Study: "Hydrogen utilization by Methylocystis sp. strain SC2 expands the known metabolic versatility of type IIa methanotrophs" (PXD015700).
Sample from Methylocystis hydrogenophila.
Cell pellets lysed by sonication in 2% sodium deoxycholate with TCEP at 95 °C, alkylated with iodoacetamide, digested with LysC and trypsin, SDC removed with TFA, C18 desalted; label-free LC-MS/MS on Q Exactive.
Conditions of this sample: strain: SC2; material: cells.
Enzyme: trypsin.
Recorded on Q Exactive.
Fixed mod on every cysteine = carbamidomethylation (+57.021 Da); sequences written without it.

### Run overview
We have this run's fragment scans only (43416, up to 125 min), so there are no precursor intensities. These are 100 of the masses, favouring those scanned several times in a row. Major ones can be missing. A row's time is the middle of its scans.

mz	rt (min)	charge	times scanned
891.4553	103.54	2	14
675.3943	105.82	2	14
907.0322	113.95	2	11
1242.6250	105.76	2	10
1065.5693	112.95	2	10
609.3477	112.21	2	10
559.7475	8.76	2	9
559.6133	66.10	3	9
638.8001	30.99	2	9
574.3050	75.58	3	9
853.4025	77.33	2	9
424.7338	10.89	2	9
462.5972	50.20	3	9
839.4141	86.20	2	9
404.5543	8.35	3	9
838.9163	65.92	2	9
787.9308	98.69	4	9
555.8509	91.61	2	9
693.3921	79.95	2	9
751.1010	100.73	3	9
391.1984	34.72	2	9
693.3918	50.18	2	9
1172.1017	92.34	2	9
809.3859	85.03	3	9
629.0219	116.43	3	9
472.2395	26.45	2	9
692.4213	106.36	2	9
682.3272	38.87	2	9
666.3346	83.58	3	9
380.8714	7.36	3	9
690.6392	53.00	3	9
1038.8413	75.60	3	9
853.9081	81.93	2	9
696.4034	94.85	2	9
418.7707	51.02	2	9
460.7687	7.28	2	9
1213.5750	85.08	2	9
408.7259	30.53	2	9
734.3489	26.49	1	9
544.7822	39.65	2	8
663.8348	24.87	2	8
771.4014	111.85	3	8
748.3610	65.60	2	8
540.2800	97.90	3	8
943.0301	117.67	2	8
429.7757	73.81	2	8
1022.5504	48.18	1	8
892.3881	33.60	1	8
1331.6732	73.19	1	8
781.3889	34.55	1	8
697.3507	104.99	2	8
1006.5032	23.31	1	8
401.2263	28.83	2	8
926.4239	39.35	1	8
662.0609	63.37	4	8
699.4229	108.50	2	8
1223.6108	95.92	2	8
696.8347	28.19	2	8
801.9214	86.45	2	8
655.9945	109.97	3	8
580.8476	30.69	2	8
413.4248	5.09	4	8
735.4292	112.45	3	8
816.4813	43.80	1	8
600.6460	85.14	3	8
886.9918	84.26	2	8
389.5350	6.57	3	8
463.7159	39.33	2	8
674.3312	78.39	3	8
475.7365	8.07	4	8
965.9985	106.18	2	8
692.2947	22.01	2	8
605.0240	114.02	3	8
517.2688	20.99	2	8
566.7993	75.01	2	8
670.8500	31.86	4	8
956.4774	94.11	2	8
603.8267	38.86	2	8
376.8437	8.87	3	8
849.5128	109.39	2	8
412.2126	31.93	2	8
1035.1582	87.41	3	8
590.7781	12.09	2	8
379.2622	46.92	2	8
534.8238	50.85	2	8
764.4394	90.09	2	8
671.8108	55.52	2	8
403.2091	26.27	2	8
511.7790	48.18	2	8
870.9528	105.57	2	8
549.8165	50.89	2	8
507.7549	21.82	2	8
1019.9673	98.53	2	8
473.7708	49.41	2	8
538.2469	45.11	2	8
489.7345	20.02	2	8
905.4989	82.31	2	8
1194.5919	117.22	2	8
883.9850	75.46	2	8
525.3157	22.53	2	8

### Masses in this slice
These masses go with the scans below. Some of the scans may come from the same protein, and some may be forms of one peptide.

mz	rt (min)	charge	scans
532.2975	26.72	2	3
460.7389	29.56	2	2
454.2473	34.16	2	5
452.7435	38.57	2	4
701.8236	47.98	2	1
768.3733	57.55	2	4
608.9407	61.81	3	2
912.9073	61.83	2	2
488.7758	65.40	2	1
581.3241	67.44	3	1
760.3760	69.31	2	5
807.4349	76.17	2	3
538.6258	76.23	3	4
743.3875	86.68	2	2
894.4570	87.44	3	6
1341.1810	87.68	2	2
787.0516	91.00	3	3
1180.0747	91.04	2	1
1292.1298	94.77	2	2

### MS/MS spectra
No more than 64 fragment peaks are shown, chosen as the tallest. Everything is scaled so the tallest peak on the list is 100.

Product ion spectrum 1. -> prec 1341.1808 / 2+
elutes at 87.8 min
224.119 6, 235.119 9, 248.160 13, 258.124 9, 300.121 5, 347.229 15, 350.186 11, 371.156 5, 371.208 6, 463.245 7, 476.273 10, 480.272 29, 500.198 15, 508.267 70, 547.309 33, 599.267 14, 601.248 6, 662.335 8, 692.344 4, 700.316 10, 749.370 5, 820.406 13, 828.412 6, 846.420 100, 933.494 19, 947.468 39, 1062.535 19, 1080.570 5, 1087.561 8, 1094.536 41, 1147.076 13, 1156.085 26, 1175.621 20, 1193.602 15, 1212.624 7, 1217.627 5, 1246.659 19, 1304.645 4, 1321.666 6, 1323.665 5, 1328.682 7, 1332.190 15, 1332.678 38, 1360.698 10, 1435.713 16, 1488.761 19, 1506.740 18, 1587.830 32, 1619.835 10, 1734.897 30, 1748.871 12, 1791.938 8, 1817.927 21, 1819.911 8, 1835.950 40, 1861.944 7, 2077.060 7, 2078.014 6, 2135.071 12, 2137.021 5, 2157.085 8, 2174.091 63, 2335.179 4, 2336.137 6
Best hit: WAIHPSQIELANQVFTPSDAEVTK [0.98]
Explained peaks: 235.12 is internal HP; 248.16 is y(2); 258.12 is b(2); 300.12 is internal PSD; 347.23 is y(3); 371.16 is internal PSDA; 371.21 is b(3); 476.27 is y(4); 480.27 is a(4); 500.20 is internal PSDAE; 508.27 is b(4); 547.31 is y(5); 599.27 is internal PSDAEV; 662.34 is y(6); 692.34 is b(6); 749.37 is y(7); 820.41 is b(7); 828.41 is y(8)-H2O; 846.42 is y(8); 933.49 is b(8); 947.47 is y(9); 1062.54 is b(9); 1087.56 is y(20)^2; 1094.54 is y(10); 1147.08 is y(21)-H2O^2; 1156.09 is y(21)^2; 1175.62 is b(10); 1193.60 is y(11); 1212.62 is y(22)^2; 1246.66 is b(11); 1304.65 is y(12)-NH3; 1321.67 is y(12); 1332.19 is precursor-H2O^2; 1332.68 is precursor-NH3^2; 1360.70 is b(12); 1435.71 is y(13); 1488.76 is b(13); 1506.74 is y(14); 1587.83 is b(14); 1619.84 is y(15); 1734.90 is b(15); 1748.87 is y(16); 1817.93 is b(16)-H2O; 1835.95 is b(16); 1861.94 is y(17); 2077.06 is y(19); 2135.07 is b(19); 2157.09 is y(20)-NH3; 2174.09 is y(20)

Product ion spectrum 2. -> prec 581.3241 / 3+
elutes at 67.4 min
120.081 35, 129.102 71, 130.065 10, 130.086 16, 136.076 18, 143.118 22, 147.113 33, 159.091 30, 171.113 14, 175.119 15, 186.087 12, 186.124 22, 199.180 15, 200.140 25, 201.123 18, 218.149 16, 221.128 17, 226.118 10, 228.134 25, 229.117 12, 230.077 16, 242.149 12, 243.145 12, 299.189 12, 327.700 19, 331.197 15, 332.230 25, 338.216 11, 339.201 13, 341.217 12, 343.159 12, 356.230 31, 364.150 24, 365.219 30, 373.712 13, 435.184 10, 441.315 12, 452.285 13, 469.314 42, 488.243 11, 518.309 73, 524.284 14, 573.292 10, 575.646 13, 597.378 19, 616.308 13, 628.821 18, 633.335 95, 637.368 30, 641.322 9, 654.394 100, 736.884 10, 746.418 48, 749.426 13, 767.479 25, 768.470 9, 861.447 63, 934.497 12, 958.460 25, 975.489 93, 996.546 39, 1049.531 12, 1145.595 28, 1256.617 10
Best hit: KNIIQGLNDIDWGKK [0.99]
Explained peaks: 129.10 is y(1)-H2O; 130.09 is y(1)-NH3; 143.12 is internal GL-CO; 147.11 is y(1); 159.09 is immonium W; 171.11 is internal GL; 186.09 is internal QG; 186.12 is internal GK; 200.14 is internal NI-CO; 201.12 is internal DI-CO; 226.12 is b(2)-NH3; 228.13 is internal NI; 229.12 is internal DI; 230.08 is internal ND; 242.15 is internal IQ; 243.15 is b(2); 299.19 is b(5)^2; 327.70 is b(6)^2; 332.23 is y(3); 338.22 is b(3)-H2O; 339.20 is b(3)-NH3; 341.22 is internal NII; 343.16 is internal LND; 356.23 is b(3); 373.71 is y(6)^2; 441.32 is a(4); 452.29 is b(4)-NH3; 469.31 is b(4); 488.24 is y(8)^2; 518.31 is y(4); 575.65 is precursor-NH3^3; 597.38 is b(5); 616.31 is y(5)-NH3; 628.82 is y(11)-NH3^2; 633.34 is y(5); 637.37 is b(6)-NH3; 654.39 is b(6); 746.42 is y(6); 767.48 is b(7); 861.45 is y(7); 958.46 is y(8)-NH3; 975.49 is y(8); 996.55 is b(9); 1145.60 is y(10); 1256.62 is y(11)-NH3

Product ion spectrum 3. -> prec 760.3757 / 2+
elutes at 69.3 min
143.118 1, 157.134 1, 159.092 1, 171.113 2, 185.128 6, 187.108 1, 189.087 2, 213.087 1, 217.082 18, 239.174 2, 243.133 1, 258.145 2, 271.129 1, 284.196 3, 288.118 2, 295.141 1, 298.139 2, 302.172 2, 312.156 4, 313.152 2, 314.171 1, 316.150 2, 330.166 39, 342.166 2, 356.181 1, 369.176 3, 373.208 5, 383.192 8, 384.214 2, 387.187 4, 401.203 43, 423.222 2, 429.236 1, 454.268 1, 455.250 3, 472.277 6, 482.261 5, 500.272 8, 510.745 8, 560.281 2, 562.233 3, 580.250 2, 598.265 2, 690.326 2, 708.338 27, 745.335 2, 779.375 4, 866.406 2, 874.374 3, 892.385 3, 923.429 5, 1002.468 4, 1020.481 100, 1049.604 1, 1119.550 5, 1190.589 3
Best hit: SELAVPGSAPGMFEK [0.99]
Explained peaks: 143.12 is internal AV-CO; 157.13 is internal LA-CO; 171.11 is internal AV; 185.13 is internal LA; 189.09 is a(2); 217.08 is b(2); 243.13 is internal EL; 258.15 is y(2)-H2O; 284.20 is internal LAV; 302.17 is a(3); 312.16 is b(3)-H2O; 313.15 is internal PGSA; 314.17 is internal ELA; 330.17 is b(3); 373.21 is a(4); 383.19 is b(4)-H2O; 401.20 is b(4); 423.22 is y(3); 472.28 is a(5); 482.26 is b(5)-H2O; 500.27 is b(5); 510.75 is y(10)^2; 560.28 is y(11)^2; 562.23 is internal PGMFE; 690.33 is y(6)-H2O; 708.34 is y(6); 779.38 is y(7); 866.41 is y(8); 923.43 is y(9); 1002.47 is y(10)-H2O; 1020.48 is y(10); 1119.55 is y(11); 1190.59 is y(12)

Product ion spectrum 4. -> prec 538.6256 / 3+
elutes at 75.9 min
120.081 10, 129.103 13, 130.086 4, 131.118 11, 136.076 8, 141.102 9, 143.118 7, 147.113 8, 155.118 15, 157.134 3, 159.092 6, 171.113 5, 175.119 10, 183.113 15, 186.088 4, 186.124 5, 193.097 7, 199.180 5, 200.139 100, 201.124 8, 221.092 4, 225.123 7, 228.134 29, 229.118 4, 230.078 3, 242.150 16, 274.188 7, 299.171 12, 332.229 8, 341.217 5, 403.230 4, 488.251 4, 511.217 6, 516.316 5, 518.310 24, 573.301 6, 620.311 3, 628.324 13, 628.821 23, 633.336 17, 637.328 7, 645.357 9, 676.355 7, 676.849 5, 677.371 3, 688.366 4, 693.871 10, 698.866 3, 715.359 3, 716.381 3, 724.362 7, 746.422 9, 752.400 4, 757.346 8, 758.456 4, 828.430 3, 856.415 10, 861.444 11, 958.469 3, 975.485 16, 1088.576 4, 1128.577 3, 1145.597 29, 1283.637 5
Compared with scan 2, this peptide measures about 128.10 Da lighter. Shared peaks include that scan's y(3), y(4), y(5), y(6), y(7), y(8), y(8)^2 and y(10). Moved by the same mass: scan 2's b(3) to 228.13 (b(2) here), b(4) to 341.22 (b(3) here).
Best hit: NIIQGLNDIDWGKK [0.99]
Explained peaks: 129.10 is y(1)-H2O; 130.09 is y(1)-NH3; 143.12 is internal GL-CO; 147.11 is y(1); 159.09 is immonium W; 171.11 is internal GL; 186.09 is internal QG; 186.12 is internal GK; 200.14 is a(2); 201.12 is internal DI-CO; 228.13 is b(2); 229.12 is internal DI; 230.08 is internal ND; 242.15 is internal IQ; 299.17 is internal IQG; 332.23 is y(3); 341.22 is b(3); 488.25 is y(8)^2; 518.31 is y(4); 573.30 is y(10)^2; 628.32 is y(11)-H2O^2; 628.82 is y(11)-NH3^2; 633.34 is y(5); 637.33 is y(11)^2; 693.87 is y(12)^2; 746.42 is y(6); 861.44 is y(7); 958.47 is y(8)-NH3; 975.49 is y(8); 1088.58 is y(9); 1128.58 is y(10)-NH3; 1145.60 is y(10)

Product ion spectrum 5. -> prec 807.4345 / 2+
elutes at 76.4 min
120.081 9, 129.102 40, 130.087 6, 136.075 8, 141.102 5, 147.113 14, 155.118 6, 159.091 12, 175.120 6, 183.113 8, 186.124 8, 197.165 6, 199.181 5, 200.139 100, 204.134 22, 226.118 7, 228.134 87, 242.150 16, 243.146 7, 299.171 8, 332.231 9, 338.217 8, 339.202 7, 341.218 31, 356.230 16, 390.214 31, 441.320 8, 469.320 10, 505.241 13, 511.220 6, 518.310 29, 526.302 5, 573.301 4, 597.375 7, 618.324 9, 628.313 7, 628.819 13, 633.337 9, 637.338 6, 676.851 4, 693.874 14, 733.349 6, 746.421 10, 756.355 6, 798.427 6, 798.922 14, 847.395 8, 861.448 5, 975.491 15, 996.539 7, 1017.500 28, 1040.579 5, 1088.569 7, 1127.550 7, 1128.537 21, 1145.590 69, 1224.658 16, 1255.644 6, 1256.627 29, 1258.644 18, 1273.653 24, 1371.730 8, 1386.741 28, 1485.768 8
Best hit: unknown
A peptide near this m/z would explain some peaks: NIIQGLNDIDWGKK (2+, m/z 807.43): 147.11 is y(1); 228.13 is b(2); 332.23 is y(3); 341.22 is b(3); 518.31 is y(4); 526.30 is b(5); 633.34 is y(5); 746.42 is y(6); 861.45 is y(7); 975.49 is y(8); 1088.57 is y(9); 1145.59 is y(10); 1273.65 is y(11); 1386.74 is y(12)

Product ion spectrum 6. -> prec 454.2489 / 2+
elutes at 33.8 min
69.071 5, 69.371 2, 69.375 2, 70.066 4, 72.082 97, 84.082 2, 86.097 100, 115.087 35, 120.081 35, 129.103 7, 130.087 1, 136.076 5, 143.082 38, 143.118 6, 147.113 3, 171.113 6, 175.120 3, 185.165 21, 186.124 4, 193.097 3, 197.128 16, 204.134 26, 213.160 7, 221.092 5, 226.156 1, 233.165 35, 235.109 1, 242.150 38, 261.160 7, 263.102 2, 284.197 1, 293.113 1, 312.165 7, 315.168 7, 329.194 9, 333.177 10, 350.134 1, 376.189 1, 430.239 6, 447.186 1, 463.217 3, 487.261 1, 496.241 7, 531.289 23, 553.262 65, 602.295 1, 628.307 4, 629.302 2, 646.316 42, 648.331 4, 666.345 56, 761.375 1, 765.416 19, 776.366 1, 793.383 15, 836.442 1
Best hit: AAVLGYEGK [0.99]
Explained peaks: 72.08 is immonium V; 84.08 is immonium K-NH3; 86.10 is immonium L/I; 115.09 is a(2); 129.10 is y(1)-H2O; 130.09 is y(1)-NH3; 136.08 is immonium Y; 143.08 is b(2); 143.12 is internal AV-CO; 147.11 is y(1); 171.11 is internal AV; 185.17 is internal VL-CO; 186.12 is y(2)-H2O; 193.10 is internal GY-CO; 204.13 is y(2); 213.16 is internal VL; 221.09 is internal GY; 242.15 is b(3); 284.20 is internal AVL; 293.11 is internal YE; 315.17 is y(3)-H2O; 333.18 is y(3); 350.13 is internal GYE; 463.22 is internal LGYE; 496.24 is y(4); 553.26 is y(5); 648.33 is y(6)-H2O; 666.35 is y(6); 765.42 is y(7)
Probably mixed in: IFDTTPGR (2+, m/z 453.74): 175.12 is y(1); 261.16 is b(2); 329.19 is y(3); 376.19 is b(3); 430.24 is y(4); 531.29 is y(5); 646.32 is y(6); 793.38 is y(7)

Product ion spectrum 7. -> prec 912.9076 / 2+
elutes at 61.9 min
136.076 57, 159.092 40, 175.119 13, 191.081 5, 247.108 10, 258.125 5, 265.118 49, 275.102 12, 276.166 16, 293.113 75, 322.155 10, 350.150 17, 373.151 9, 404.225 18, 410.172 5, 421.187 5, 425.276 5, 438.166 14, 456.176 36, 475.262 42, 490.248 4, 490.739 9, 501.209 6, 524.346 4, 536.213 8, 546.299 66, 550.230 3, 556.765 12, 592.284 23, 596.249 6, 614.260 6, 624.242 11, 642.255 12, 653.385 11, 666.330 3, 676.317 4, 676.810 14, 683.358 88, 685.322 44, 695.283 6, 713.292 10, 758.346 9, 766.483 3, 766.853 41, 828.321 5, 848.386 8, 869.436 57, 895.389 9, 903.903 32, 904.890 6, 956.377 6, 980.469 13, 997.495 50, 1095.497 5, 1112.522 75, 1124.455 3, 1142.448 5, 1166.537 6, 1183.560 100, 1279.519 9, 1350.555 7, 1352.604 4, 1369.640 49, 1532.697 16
Best hit: EYYWADQWHAAQTR [0.99]
Explained peaks: 136.08 is immonium Y; 159.09 is immonium W; 175.12 is y(1); 258.13 is internal WA; 265.12 is a(2); 275.10 is b(2)-H2O; 276.17 is y(2); 293.11 is b(2); 322.16 is internal YW-CO; 350.15 is internal YW; 373.15 is internal WAD; 404.23 is y(3); 421.19 is internal YWA; 438.17 is b(3)-H2O; 456.18 is b(3); 475.26 is y(4); 490.25 is y(8)-H2O^2; 490.74 is y(8)-NH3^2; 501.21 is internal WADQ; 536.21 is internal YWAD; 546.30 is y(5); 556.77 is y(9)^2; 592.28 is y(10)^2; 614.26 is a(4); 624.24 is b(4)-H2O; 642.26 is b(4); 666.33 is y(6)-NH3; 676.32 is y(11)-H2O^2; 676.81 is y(11)-NH3^2; 683.36 is y(6); 685.32 is y(11)^2; 695.28 is b(5)-H2O; 713.29 is b(5); 758.35 is y(12)-NH3^2; 766.85 is y(12)^2; 828.32 is b(6); 848.39 is y(13)^2; 869.44 is y(7); 903.90 is precursor-H2O^2; 956.38 is b(7); 980.47 is y(8)-NH3; 997.50 is y(8); 1095.50 is y(9)-NH3; 1112.52 is y(9); 1124.46 is b(8)-H2O; 1142.45 is b(8); 1166.54 is y(10)-NH3; 1183.56 is y(10); 1279.52 is b(9); 1350.56 is b(10); 1352.60 is y(11)-NH3; 1369.64 is y(11); 1532.70 is y(12)

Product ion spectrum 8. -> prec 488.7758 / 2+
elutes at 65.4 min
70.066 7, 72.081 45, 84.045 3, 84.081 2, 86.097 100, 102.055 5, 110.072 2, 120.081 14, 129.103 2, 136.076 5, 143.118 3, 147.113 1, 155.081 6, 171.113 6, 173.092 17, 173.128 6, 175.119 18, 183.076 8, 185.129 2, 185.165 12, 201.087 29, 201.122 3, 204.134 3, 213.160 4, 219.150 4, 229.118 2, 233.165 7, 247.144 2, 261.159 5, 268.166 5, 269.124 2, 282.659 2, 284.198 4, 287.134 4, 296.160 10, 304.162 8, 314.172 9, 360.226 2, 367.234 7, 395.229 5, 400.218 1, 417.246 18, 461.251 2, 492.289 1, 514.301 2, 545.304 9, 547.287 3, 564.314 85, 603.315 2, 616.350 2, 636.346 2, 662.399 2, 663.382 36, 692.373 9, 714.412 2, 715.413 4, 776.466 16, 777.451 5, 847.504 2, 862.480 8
Best hit: EALVFIER [0.99]
Explained peaks: 72.08 is immonium V; 84.05 is immonium E-H2O; 86.10 is immonium L/I; 102.06 is a(1); 120.08 is immonium F; 173.09 is a(2); 175.12 is y(1); 183.08 is b(2)-H2O; 185.13 is internal AL; 185.17 is internal LV-CO; 201.09 is b(2); 213.16 is internal LV; 219.15 is internal VF-CO; 233.17 is internal FI-CO; 247.14 is internal VF; 261.16 is internal FI; 282.66 is y(4)^2; 284.20 is internal ALV; 287.13 is y(2)-NH3; 296.16 is b(3)-H2O; 304.16 is y(2); 314.17 is b(3); 360.23 is internal LVF; 395.23 is b(4)-H2O; 400.22 is y(3)-NH3; 417.25 is y(3); 547.29 is y(4)-NH3; 564.31 is y(4); 663.38 is y(5); 776.47 is y(6); 847.50 is y(7)

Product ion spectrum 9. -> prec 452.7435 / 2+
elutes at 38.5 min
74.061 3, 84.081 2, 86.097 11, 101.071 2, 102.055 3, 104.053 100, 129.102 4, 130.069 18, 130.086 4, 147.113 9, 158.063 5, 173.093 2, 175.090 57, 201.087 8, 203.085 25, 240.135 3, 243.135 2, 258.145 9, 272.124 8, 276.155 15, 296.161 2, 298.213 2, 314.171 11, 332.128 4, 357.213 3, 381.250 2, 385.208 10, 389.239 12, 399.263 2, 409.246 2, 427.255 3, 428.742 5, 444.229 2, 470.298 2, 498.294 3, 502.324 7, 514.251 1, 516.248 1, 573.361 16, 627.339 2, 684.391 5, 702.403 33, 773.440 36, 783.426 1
Best hit: MAEALIEK [0.99]
Explained peaks: 84.08 is immonium K-NH3; 86.10 is immonium L/I; 102.06 is immonium E; 104.05 is immonium M; 129.10 is y(1)-H2O; 130.09 is y(1)-NH3; 147.11 is y(1); 173.09 is internal AE-CO; 175.09 is a(2); 201.09 is internal AE; 203.09 is b(2); 243.14 is internal IE; 258.15 is y(2)-H2O; 272.12 is internal AEA; 276.16 is y(2); 296.16 is internal EAL-H2O; 298.21 is internal ALI; 314.17 is internal EAL; 332.13 is b(3); 385.21 is internal AEAL; 389.24 is y(3); 427.26 is internal EALI; 444.23 is precursor-NH3^2; 502.32 is y(4); 516.25 is b(5); 573.36 is y(5); 684.39 is y(6)-H2O; 702.40 is y(6); 773.44 is y(7)

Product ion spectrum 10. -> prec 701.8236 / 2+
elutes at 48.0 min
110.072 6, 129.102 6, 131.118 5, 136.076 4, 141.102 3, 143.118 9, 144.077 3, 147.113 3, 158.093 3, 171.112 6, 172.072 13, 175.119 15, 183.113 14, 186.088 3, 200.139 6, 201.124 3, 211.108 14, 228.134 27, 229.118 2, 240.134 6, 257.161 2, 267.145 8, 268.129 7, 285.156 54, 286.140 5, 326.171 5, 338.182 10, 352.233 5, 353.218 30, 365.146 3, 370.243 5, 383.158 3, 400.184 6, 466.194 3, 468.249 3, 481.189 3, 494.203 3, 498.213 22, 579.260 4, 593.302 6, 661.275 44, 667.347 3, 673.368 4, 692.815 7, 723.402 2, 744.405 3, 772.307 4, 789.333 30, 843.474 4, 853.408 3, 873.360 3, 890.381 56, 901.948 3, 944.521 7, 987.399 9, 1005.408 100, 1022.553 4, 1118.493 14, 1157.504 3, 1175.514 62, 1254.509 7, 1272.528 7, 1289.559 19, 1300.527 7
Best hit: INGLDTQYCYR [0.99]
Explained peaks: 136.08 is immonium Y; 143.12 is internal GL-CO; 144.08 is internal NG-CO; 158.09 is y(1)-NH3; 171.11 is internal GL; 172.07 is internal NG; 175.12 is y(1); 200.14 is a(2); 201.12 is internal LD-CO; 211.11 is b(2)-NH3; 228.13 is b(2); 229.12 is internal LD; 257.16 is a(3); 267.15 is b(3)-H2O; 268.13 is b(3)-NH3; 285.16 is b(3); 286.14 is internal GLD; 338.18 is y(2); 400.18 is internal NGLD; 481.19 is y(3)-NH3; 494.20 is y(7)-H2O^2; 498.21 is y(3); 579.26 is y(9)-H2O^2; 661.28 is y(4); 692.82 is precursor-H2O^2; 772.31 is y(5)-NH3; 789.33 is y(5); 873.36 is y(6)-NH3; 890.38 is y(6); 987.40 is y(7)-H2O; 1005.41 is y(7); 1118.49 is y(8); 1157.50 is y(9)-H2O; 1175.51 is y(9); 1272.53 is y(10)-NH3; 1289.56 is y(10)

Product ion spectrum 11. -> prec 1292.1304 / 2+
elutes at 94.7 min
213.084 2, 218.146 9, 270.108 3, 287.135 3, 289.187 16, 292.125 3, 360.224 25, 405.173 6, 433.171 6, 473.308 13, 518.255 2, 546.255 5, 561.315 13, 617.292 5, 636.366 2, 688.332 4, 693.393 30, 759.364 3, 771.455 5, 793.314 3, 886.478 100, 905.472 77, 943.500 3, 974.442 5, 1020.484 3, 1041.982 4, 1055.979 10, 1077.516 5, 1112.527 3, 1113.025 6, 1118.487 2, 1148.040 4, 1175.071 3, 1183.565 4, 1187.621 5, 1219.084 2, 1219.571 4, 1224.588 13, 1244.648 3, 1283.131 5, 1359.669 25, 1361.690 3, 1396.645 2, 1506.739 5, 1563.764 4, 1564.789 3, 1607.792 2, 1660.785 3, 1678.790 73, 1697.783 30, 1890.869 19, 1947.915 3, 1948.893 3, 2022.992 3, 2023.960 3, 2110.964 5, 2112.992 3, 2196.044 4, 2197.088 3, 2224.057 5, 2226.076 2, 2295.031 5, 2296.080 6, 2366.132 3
Best hit: AYGLRPIDGPFGDFGDPDGYIAAAK [0.99]
Explained peaks: 218.15 is y(2); 270.11 is internal DGP; 289.19 is y(3); 292.13 is b(3); 360.22 is y(4); 433.17 is internal PDGY; 473.31 is y(5); 546.26 is internal PDGYI; 561.32 is b(5); 617.29 is internal PDGYIA; 636.37 is y(6); 693.39 is y(7); 771.46 is b(7); 886.48 is b(8); 905.47 is y(9); 943.50 is b(9); 974.44 is b(19)^2; 1020.48 is y(10); 1055.98 is b(20)^2; 1077.52 is y(11); 1112.53 is b(21)^2; 1113.03 is b(21)^2 M+1; 1148.04 is b(22)^2; 1175.07 is y(23)^2; 1183.57 is b(23)^2; 1187.62 is b(11); 1219.08 is b(24)^2; 1224.59 is y(12); 1244.65 is b(12); 1283.13 is precursor-H2O^2; 1359.67 is b(13); 1396.65 is y(14); 1506.74 is b(14); 1563.76 is b(15); 1660.79 is b(16)-H2O; 1678.79 is b(16); 1697.78 is y(17); 1890.87 is b(18); 1947.92 is b(19); 2110.96 is b(20); 2196.04 is a(21); 2224.06 is b(21); 2295.03 is b(22); 2366.13 is b(23)

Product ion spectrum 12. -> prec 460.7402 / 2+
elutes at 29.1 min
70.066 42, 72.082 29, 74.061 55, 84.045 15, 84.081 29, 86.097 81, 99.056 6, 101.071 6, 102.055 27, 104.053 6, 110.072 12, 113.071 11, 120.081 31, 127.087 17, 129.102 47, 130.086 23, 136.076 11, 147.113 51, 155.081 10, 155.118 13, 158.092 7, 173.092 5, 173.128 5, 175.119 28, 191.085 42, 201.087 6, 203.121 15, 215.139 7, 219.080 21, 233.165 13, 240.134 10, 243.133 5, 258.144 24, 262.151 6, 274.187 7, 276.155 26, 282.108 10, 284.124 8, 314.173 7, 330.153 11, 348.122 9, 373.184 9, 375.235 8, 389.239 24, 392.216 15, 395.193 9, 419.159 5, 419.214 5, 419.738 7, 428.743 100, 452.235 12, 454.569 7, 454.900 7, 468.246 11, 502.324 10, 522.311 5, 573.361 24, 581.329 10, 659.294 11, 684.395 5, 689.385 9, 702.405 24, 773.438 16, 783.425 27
Against scan 9, the neutral mass is about 15.99 Da heavier. Shared peaks include scan 9's y(1), y(2), y(3), y(4), y(5), y(6) and y(7). Moved by the same mass: scan 9's b(2) to 219.08, b(3) to 348.12.
Best hit: M[Oxidation]AEALIEK [0.99]
Explained peaks: 84.05 is immonium E-H2O; 84.08 is immonium K-NH3; 86.10 is immonium L/I; 102.06 is immonium E; 104.05 is immonium M; 129.10 is y(1)-H2O; 130.09 is y(1)-NH3; 147.11 is y(1); 155.08 is b(2)-CH4SO; 191.09 is a(2); 219.08 is b(2); 258.14 is y(2)-H2O; 276.16 is y(2); 284.12 is b(3)-CH4SO; 314.17 is internal EAL; 348.12 is b(3); 389.24 is y(3); 419.16 is b(4); 428.74 is precursor-CH4SO^2; 468.25 is b(5)-CH4SO; 502.32 is y(4); 573.36 is y(5); 581.33 is b(6)-CH4SO; 684.40 is y(6)-H2O; 702.41 is y(6); 773.44 is y(7)

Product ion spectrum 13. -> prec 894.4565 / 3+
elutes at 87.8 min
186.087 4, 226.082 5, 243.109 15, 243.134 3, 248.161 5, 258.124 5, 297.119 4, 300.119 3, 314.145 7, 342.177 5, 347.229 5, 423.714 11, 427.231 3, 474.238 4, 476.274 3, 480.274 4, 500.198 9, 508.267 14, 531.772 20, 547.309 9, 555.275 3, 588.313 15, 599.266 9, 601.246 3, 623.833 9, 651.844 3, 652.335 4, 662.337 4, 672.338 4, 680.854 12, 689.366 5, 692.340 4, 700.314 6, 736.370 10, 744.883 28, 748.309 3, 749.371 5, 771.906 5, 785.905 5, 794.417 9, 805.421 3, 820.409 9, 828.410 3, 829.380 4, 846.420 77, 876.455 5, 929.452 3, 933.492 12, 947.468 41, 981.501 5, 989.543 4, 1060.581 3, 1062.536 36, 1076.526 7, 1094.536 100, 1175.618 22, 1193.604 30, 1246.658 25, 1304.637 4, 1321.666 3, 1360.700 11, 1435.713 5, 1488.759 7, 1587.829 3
Same neutral mass as scan 1, in a different charge state and at about the same time. The peaks in common include that scan's y(6), y(7), y(8), y(9), y(10), y(11), y(12) and y(13).
Best hit: WAIHPSQIELANQVFTPSDAEVTK [0.99]
Explained peaks: 186.09 is internal AN; 243.11 is internal NQ; 243.13 is internal IE; 248.16 is y(2); 258.12 is b(2); 300.12 is internal PSD; 314.15 is internal ANQ; 342.18 is internal NQV; 347.23 is y(3); 423.71 is y(8)^2; 427.23 is internal LANQ; 474.24 is y(9)^2; 476.27 is y(4); 480.27 is a(4); 500.20 is internal PSDAE; 508.27 is b(4); 531.77 is b(9)^2; 547.31 is y(5); 555.28 is internal PSQIE; 588.31 is b(10)^2; 599.27 is internal PSDAEV; 623.83 is b(11)^2; 652.34 is y(12)-H2O^2; 662.34 is y(6); 672.34 is b(12)-NH3^2; 680.85 is b(12)^2; 736.37 is b(13)-NH3^2; 744.88 is b(13)^2; 749.37 is y(7); 785.91 is b(14)-NH3^2; 794.42 is b(14)^2; 820.41 is b(7); 828.41 is y(8)-H2O; 846.42 is y(8); 929.45 is y(9)-H2O; 933.49 is b(8); 947.47 is y(9); 1062.54 is b(9); 1076.53 is y(10)-H2O; 1094.54 is y(10); 1175.62 is b(10); 1193.60 is y(11); 1246.66 is b(11); 1304.64 is y(12)-NH3; 1321.67 is y(12); 1360.70 is b(12); 1435.71 is y(13); 1488.76 is b(13); 1587.83 is b(14)

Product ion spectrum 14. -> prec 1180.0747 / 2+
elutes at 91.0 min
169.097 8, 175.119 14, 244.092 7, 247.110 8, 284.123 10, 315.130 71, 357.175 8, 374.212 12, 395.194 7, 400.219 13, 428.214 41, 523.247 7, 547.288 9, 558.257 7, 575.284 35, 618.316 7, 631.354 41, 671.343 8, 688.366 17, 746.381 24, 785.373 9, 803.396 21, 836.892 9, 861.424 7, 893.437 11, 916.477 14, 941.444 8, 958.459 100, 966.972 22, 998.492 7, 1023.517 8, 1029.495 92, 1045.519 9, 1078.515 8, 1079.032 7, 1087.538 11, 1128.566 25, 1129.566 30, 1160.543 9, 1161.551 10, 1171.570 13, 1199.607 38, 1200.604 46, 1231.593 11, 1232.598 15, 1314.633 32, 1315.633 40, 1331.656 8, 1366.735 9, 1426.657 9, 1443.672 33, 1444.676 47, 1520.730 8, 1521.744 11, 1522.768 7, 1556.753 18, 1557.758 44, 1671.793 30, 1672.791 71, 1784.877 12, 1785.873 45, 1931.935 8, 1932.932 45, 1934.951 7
Best hit: ADQIFLDLEDAVAPDDKEQAR [0.99]
Explained peaks: 169.10 is internal AP; 175.12 is y(1); 244.09 is internal DQ; 284.12 is internal APD; 315.13 is b(3); 357.18 is internal DQI; 374.21 is y(3); 400.22 is a(4); 428.21 is b(4); 547.29 is a(5); 558.26 is b(5)-NH3; 575.28 is b(5); 631.35 is y(5); 671.34 is b(6)-NH3; 688.37 is b(6); 746.38 is y(6); 785.37 is b(7)-H2O; 803.40 is b(7); 916.48 is b(8); 941.44 is y(8)-NH3; 958.46 is y(8); 1029.50 is y(9); 1045.52 is b(9); 1128.57 is y(10); 1129.57 is y(10) M+1; 1160.54 is b(10); 1161.55 is b(10) M+1; 1171.57 is precursor-NH3^2; 1199.61 is y(11); 1200.60 is y(11) M+1; 1231.59 is b(11); 1232.60 is b(11) M+1; 1314.63 is y(12); 1315.63 is y(12) M+1; 1426.66 is y(13)-NH3; 1443.67 is y(13); 1444.68 is y(13) M+1; 1556.75 is y(14); 1671.79 is y(15); 1784.88 is y(16); 1931.94 is y(17)

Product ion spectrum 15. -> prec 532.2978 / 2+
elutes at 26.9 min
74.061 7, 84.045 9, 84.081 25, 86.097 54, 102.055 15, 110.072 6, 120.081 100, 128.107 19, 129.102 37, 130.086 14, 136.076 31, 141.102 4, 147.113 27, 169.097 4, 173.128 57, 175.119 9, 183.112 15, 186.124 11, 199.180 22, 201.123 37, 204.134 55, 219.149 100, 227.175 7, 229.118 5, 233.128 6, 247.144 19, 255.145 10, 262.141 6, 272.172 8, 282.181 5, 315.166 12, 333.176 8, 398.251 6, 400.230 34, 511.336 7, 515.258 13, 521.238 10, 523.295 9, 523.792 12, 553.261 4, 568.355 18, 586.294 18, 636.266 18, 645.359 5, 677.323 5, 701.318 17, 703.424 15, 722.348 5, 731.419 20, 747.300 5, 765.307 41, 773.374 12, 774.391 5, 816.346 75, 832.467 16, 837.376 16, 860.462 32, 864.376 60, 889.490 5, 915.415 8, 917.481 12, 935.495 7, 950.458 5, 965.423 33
Compared with scan 6, the neutral mass is about 156.10 Da heavier. Shared peaks include that scan's y(1), y(2), y(3) and y(5). Moved by the same mass: scan 6's b(3) to 398.25 (b(4) here).
Best hit: RAAVLGYEGK [0.99]
Explained peaks: 84.05 is immonium E-H2O; 84.08 is immonium K-NH3; 86.10 is immonium L/I; 102.06 is immonium E; 129.10 is y(1)-H2O; 130.09 is y(1)-NH3; 136.08 is immonium Y; 147.11 is y(1); 186.12 is y(2)-H2O; 204.13 is y(2); 315.17 is y(3)-H2O; 333.18 is y(3); 398.25 is b(4); 511.34 is b(5); 523.30 is precursor-H2O^2; 523.79 is precursor-H2O^2 M+1; 553.26 is y(5); 568.36 is b(6); 703.42 is a(7); 731.42 is b(7); 832.47 is a(8); 860.46 is b(8); 889.49 is a(9); 917.48 is b(9)
Probably mixed in: VTVEDCVDK (2+, m/z 532.75): 201.12 is b(2); 262.14 is y(2); 521.24 is y(4); 636.27 is y(5); 765.31 is y(6); 864.38 is y(7); 965.42 is y(8)

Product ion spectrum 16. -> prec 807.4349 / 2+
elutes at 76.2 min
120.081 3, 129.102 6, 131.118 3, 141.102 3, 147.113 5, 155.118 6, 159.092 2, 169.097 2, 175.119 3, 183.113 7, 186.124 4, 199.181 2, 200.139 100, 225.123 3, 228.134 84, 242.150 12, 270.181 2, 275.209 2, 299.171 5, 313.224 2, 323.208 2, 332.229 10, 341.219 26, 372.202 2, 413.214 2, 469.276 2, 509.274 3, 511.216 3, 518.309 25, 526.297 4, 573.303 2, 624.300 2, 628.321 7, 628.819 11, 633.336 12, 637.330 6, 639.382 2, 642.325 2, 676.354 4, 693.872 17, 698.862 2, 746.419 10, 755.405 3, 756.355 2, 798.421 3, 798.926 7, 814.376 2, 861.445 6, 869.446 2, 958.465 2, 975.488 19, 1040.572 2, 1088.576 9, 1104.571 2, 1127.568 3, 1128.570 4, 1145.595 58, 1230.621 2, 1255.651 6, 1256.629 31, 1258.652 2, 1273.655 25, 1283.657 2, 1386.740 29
Same neutral mass as scan 4, in a different charge state and at about the same time. Shared peaks include scan 4's y(6), y(7), y(8), y(9), y(10), y(10)^2, y(11)^2 and y(12)^2.
Best hit: NIIQGLNDIDWGKK [0.99]
Explained peaks: 129.10 is y(1)-H2O; 147.11 is y(1); 159.09 is immonium W; 186.12 is internal GK; 200.14 is a(2); 228.13 is b(2); 242.15 is internal IQ; 275.21 is y(2); 299.17 is internal IQG; 313.22 is a(3); 323.21 is b(3)-H2O; 332.23 is y(3); 341.22 is b(3); 372.20 is internal WGK; 413.21 is internal QGLN; 469.28 is b(4); 509.27 is b(5)-NH3; 518.31 is y(4); 526.30 is b(5); 573.30 is y(10)^2; 628.32 is y(11)-H2O^2; 628.82 is y(11)-NH3^2; 633.34 is y(5); 637.33 is y(11)^2; 639.38 is b(6); 693.87 is y(12)^2; 746.42 is y(6); 798.93 is precursor-NH3^2; 861.45 is y(7); 958.47 is y(8)-NH3; 975.49 is y(8); 1088.58 is y(9); 1128.57 is y(10)-NH3; 1145.60 is y(10); 1255.65 is y(11)-H2O; 1256.63 is y(11)-NH3; 1273.66 is y(11); 1386.74 is y(12)

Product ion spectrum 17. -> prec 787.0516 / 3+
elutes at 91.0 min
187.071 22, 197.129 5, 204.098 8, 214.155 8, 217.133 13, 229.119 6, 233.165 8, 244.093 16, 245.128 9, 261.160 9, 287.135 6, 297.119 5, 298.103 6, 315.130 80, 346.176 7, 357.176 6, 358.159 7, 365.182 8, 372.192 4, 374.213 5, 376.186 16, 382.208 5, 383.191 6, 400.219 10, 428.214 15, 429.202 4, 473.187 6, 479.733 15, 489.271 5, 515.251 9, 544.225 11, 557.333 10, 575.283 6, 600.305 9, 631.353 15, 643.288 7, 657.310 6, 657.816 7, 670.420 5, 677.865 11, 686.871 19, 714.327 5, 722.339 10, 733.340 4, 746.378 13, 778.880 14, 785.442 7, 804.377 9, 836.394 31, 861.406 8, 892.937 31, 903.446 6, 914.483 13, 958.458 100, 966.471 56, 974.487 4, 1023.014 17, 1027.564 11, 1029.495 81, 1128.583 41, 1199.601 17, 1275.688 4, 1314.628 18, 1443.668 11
Same neutral mass as scan 14, in a different charge state and at about the same time. Recurring here: scan 14's y(3), y(5), y(6), y(8), y(9), y(11), y(12) and y(13).
Best hit: ADQIFLDLEDAVAPDDKEQAR [0.99]
Explained peaks: 187.07 is b(2); 229.12 is internal LD; 233.17 is internal IF-CO; 244.09 is internal DQ; 261.16 is internal IF; 287.14 is a(3); 297.12 is b(3)-H2O; 298.10 is b(3)-NH3; 315.13 is b(3); 357.18 is internal DQI; 358.16 is internal DLE; 365.18 is y(6)-NH3^2; 374.21 is y(3); 376.19 is internal FLD; 383.19 is internal VAPD; 400.22 is a(4); 428.21 is b(4); 473.19 is internal DLED; 479.73 is y(8)^2; 489.27 is internal IFLD; 515.25 is y(9)^2; 575.28 is b(5); 600.31 is y(11)^2; 631.35 is y(5); 657.82 is y(12)^2; 722.34 is y(13)^2; 746.38 is y(6); 778.88 is y(14)^2; 836.39 is y(15)^2; 861.41 is y(7); 892.94 is y(16)^2; 958.46 is y(8); 966.47 is y(17)^2; 1023.01 is y(18)^2; 1029.50 is y(9); 1199.60 is y(11); 1314.63 is y(12); 1443.67 is y(13)
Probably mixed in: AEPFTLEDLPAIEK (2+, m/z 786.91): 557.33 is y(5); 785.44 is y(7); 914.48 is y(8); 1027.56 is y(9); 1275.69 is y(11)

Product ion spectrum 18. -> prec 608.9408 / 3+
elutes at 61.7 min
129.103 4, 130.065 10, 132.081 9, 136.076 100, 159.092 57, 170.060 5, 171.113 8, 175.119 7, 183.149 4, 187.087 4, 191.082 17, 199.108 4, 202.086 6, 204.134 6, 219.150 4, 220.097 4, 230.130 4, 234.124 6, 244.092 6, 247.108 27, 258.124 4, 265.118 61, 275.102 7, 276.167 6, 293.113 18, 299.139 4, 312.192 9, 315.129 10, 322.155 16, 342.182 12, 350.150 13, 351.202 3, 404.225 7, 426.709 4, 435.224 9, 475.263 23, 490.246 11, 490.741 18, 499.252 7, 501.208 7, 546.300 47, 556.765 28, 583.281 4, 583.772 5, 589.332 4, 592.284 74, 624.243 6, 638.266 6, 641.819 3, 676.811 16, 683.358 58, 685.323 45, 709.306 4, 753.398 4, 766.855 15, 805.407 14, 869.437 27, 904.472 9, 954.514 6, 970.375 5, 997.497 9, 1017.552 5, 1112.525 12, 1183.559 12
Same neutral mass as scan 7, in a different charge state and at about the same time. Recurring here: scan 7's y(7), y(8), y(9), y(9)^2, y(10), y(10)^2, y(11)^2 and y(12)^2.
Best hit: EYYWADQWHAAQTR [0.99]
Explained peaks: 136.08 is immonium Y; 159.09 is immonium W; 175.12 is y(1); 230.13 is internal WA-CO; 244.09 is internal DQ; 258.12 is internal WA; 265.12 is a(2); 275.10 is b(2)-H2O; 276.17 is y(2); 293.11 is b(2); 315.13 is internal ADQ; 322.16 is internal YW-CO; 342.18 is y(6)^2; 350.15 is internal YW; 404.23 is y(3); 426.71 is y(7)-NH3^2; 435.22 is y(7)^2; 475.26 is y(4); 490.25 is y(8)-H2O^2; 490.74 is y(8)-NH3^2; 499.25 is y(8)^2; 501.21 is internal WADQ; 546.30 is y(5); 556.77 is y(9)^2; 583.28 is y(10)-H2O^2; 583.77 is y(10)-NH3^2; 592.28 is y(10)^2; 624.24 is b(4)-H2O; 676.81 is y(11)-NH3^2; 683.36 is y(6); 685.32 is y(11)^2; 766.86 is y(12)^2; 869.44 is y(7); 997.50 is y(8); 1112.53 is y(9); 1183.56 is y(10)

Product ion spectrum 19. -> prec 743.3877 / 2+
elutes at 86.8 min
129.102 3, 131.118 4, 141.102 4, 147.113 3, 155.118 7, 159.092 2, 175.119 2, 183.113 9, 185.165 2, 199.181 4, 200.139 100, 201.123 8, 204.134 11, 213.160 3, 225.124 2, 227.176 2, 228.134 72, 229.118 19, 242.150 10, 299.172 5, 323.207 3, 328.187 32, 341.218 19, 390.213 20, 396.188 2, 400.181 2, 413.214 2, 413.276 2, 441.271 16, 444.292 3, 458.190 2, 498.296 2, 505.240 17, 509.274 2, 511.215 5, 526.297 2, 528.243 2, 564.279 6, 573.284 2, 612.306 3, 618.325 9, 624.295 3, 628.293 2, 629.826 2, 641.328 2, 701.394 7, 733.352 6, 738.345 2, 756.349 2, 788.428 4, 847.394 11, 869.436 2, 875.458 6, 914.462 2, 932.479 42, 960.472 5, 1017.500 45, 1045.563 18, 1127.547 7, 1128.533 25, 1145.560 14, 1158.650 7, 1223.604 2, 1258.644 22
Relative to scan 4, this peptide measures about 128.09 Da lighter. Shared peaks include scan 4's b(2), b(3) and y(1). Shifted by that mass: that scan's y(3) to 204.13 (y(2) here), y(4) to 390.21 (y(3) here), y(5) to 505.24 (y(4) here), y(6) to 618.33 (y(5) here), y(7) to 733.35 (y(6) here).
Best hit: NIIQGLNDIDWGK [0.99]
Explained peaks: 129.10 is y(1)-H2O; 147.11 is y(1); 159.09 is immonium W; 199.18 is internal II-CO; 200.14 is a(2); 204.13 is y(2); 227.18 is internal II; 228.13 is b(2); 242.15 is internal IQ; 299.17 is internal IQG; 323.21 is b(3)-H2O; 341.22 is b(3); 390.21 is y(3); 400.18 is internal GLND; 413.21 is internal QGLN; 458.19 is internal NDID; 505.24 is y(4); 509.27 is b(5)-NH3; 526.30 is b(5); 564.28 is y(10)-H2O^2; 573.28 is y(10)^2; 618.33 is y(5); 629.83 is y(11)^2; 733.35 is y(6); 847.39 is y(7); 960.47 is y(8); 1017.50 is y(9); 1127.55 is y(10)-H2O; 1128.53 is y(10)-NH3; 1145.56 is y(10); 1258.64 is y(11)
Probably mixed in: DIVLIGSSGAELGVR (2+, m/z 743.42): 175.12 is y(1); 229.12 is b(2); 328.19 is b(3); 441.27 is b(4); 444.29 is y(4); 701.39 is y(7); 788.43 is y(8); 875.46 is y(9); 932.48 is y(10); 1045.56 is y(11); 1158.65 is y(12)

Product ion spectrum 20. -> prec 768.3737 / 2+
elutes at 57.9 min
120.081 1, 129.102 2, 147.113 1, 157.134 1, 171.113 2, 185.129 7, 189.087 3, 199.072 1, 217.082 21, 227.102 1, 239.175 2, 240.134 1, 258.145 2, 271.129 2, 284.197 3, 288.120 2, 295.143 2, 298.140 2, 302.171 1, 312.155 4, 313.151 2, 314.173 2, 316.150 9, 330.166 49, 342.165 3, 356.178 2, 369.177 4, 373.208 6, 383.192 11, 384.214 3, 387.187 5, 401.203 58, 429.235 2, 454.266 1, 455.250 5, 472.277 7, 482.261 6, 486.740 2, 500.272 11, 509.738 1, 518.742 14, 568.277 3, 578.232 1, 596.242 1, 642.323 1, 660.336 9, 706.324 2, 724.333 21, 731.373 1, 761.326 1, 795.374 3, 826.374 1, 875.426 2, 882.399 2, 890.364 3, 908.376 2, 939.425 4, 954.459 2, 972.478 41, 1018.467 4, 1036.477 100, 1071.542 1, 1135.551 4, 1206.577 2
Against scan 3, this peptide measures about 16.00 Da heavier. The peaks in common include scan 3's b(2), b(3), b(4) and b(5). Moved by the same mass: that scan's y(6) to 724.33, y(7) to 795.37, y(8) to 882.40, y(9) to 939.43, y(10) to 1036.48.
Best hit: SELAVPGSAPGM[Oxidation]FEK [0.98]
Explained peaks: 120.08 is immonium F; 129.10 is y(1)-H2O; 147.11 is y(1); 157.13 is internal LA-CO; 171.11 is internal AV; 185.13 is internal LA; 189.09 is a(2); 199.07 is b(2)-H2O; 217.08 is b(2); 258.15 is y(2)-H2O; 284.20 is internal LAV; 302.17 is a(3); 312.16 is b(3)-H2O; 313.15 is internal PGSA; 314.17 is internal ELA; 330.17 is b(3); 373.21 is a(4); 383.19 is b(4)-H2O; 401.20 is b(4); 472.28 is a(5); 482.26 is b(5)-H2O; 486.74 is y(10)-CH4SO^2; 500.27 is b(5); 509.74 is y(10)-H2O^2; 518.74 is y(10)^2; 568.28 is y(11)^2; 578.23 is internal PGM[Oxidation]FE; 660.34 is y(13)^2; 706.32 is y(6)-H2O; 724.33 is y(6); 731.37 is y(7)-CH4SO; 795.37 is y(7); 875.43 is y(9)-CH4SO; 882.40 is y(8); 939.43 is y(9); 972.48 is y(10)-CH4SO; 1018.47 is y(10)-H2O; 1036.48 is y(10); 1071.54 is y(11)-CH4SO; 1135.55 is y(11); 1206.58 is y(12)

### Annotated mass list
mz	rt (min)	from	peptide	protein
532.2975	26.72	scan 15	RAAVLGYEGK	CoA ester lyase (A0A3G8M6D8)
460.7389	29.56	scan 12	M[Oxidation]AEALIEK	CoA ester lyase (A0A3G8M6D8)
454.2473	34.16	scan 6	AAVLGYEGK	CoA ester lyase (A0A3G8M6D8)
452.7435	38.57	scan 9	MAEALIEK	CoA ester lyase (A0A3G8M6D8)
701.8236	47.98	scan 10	INGLDTQYCYR	CoA ester lyase (A0A3G8M6D8)
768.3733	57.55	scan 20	SELAVPGSAPGM[Oxidation]FEK	CoA ester lyase (A0A3G8M6D8)
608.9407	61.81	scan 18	EYYWADQWHAAQTR	CoA ester lyase (A0A3G8M6D8)
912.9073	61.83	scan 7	EYYWADQWHAAQTR	CoA ester lyase (A0A3G8M6D8)
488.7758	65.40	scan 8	EALVFIER	YmdB family metallophosphoesterase (A0A3G8M6B4)
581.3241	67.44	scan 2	KNIIQGLNDIDWGKK	CoA ester lyase (A0A3G8M6D8)
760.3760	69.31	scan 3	SELAVPGSAPGMFEK	CoA ester lyase (A0A3G8M6D8)
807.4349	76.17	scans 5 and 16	NIIQGLNDIDWGKK	CoA ester lyase (A0A3G8M6D8)
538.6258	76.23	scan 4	NIIQGLNDIDWGKK	CoA ester lyase (A0A3G8M6D8)
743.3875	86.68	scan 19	NIIQGLNDIDWGK	CoA ester lyase (A0A3G8M6D8)
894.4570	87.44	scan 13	WAIHPSQIELANQVFTPSDAEVTK	CoA ester lyase (A0A3G8M6D8)
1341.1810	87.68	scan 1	WAIHPSQIELANQVFTPSDAEVTK	CoA ester lyase (A0A3G8M6D8)
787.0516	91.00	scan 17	ADQIFLDLEDAVAPDDKEQAR	CoA ester lyase (A0A3G8M6D8)
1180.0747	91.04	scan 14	ADQIFLDLEDAVAPDDKEQAR	CoA ester lyase (A0A3G8M6D8)
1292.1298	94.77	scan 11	AYGLRPIDGPFGDFGDPDGYIAAAK	CoA ester lyase (A0A3G8M6D8)

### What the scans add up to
- Scans 1, 2, 3, 4, 6, 7, 9, 10, 11, 12, 13, 14, 15, 16, 17, 18, 19 and 20: 12 peptides of CoA ester lyase (EHO51_12185, A0A3G8M6D8, Methylocystis rosea). These scans cover residues 16-30, 36-71, 77-87, 199-212, 219-277 and 310-317 of its 323 residues.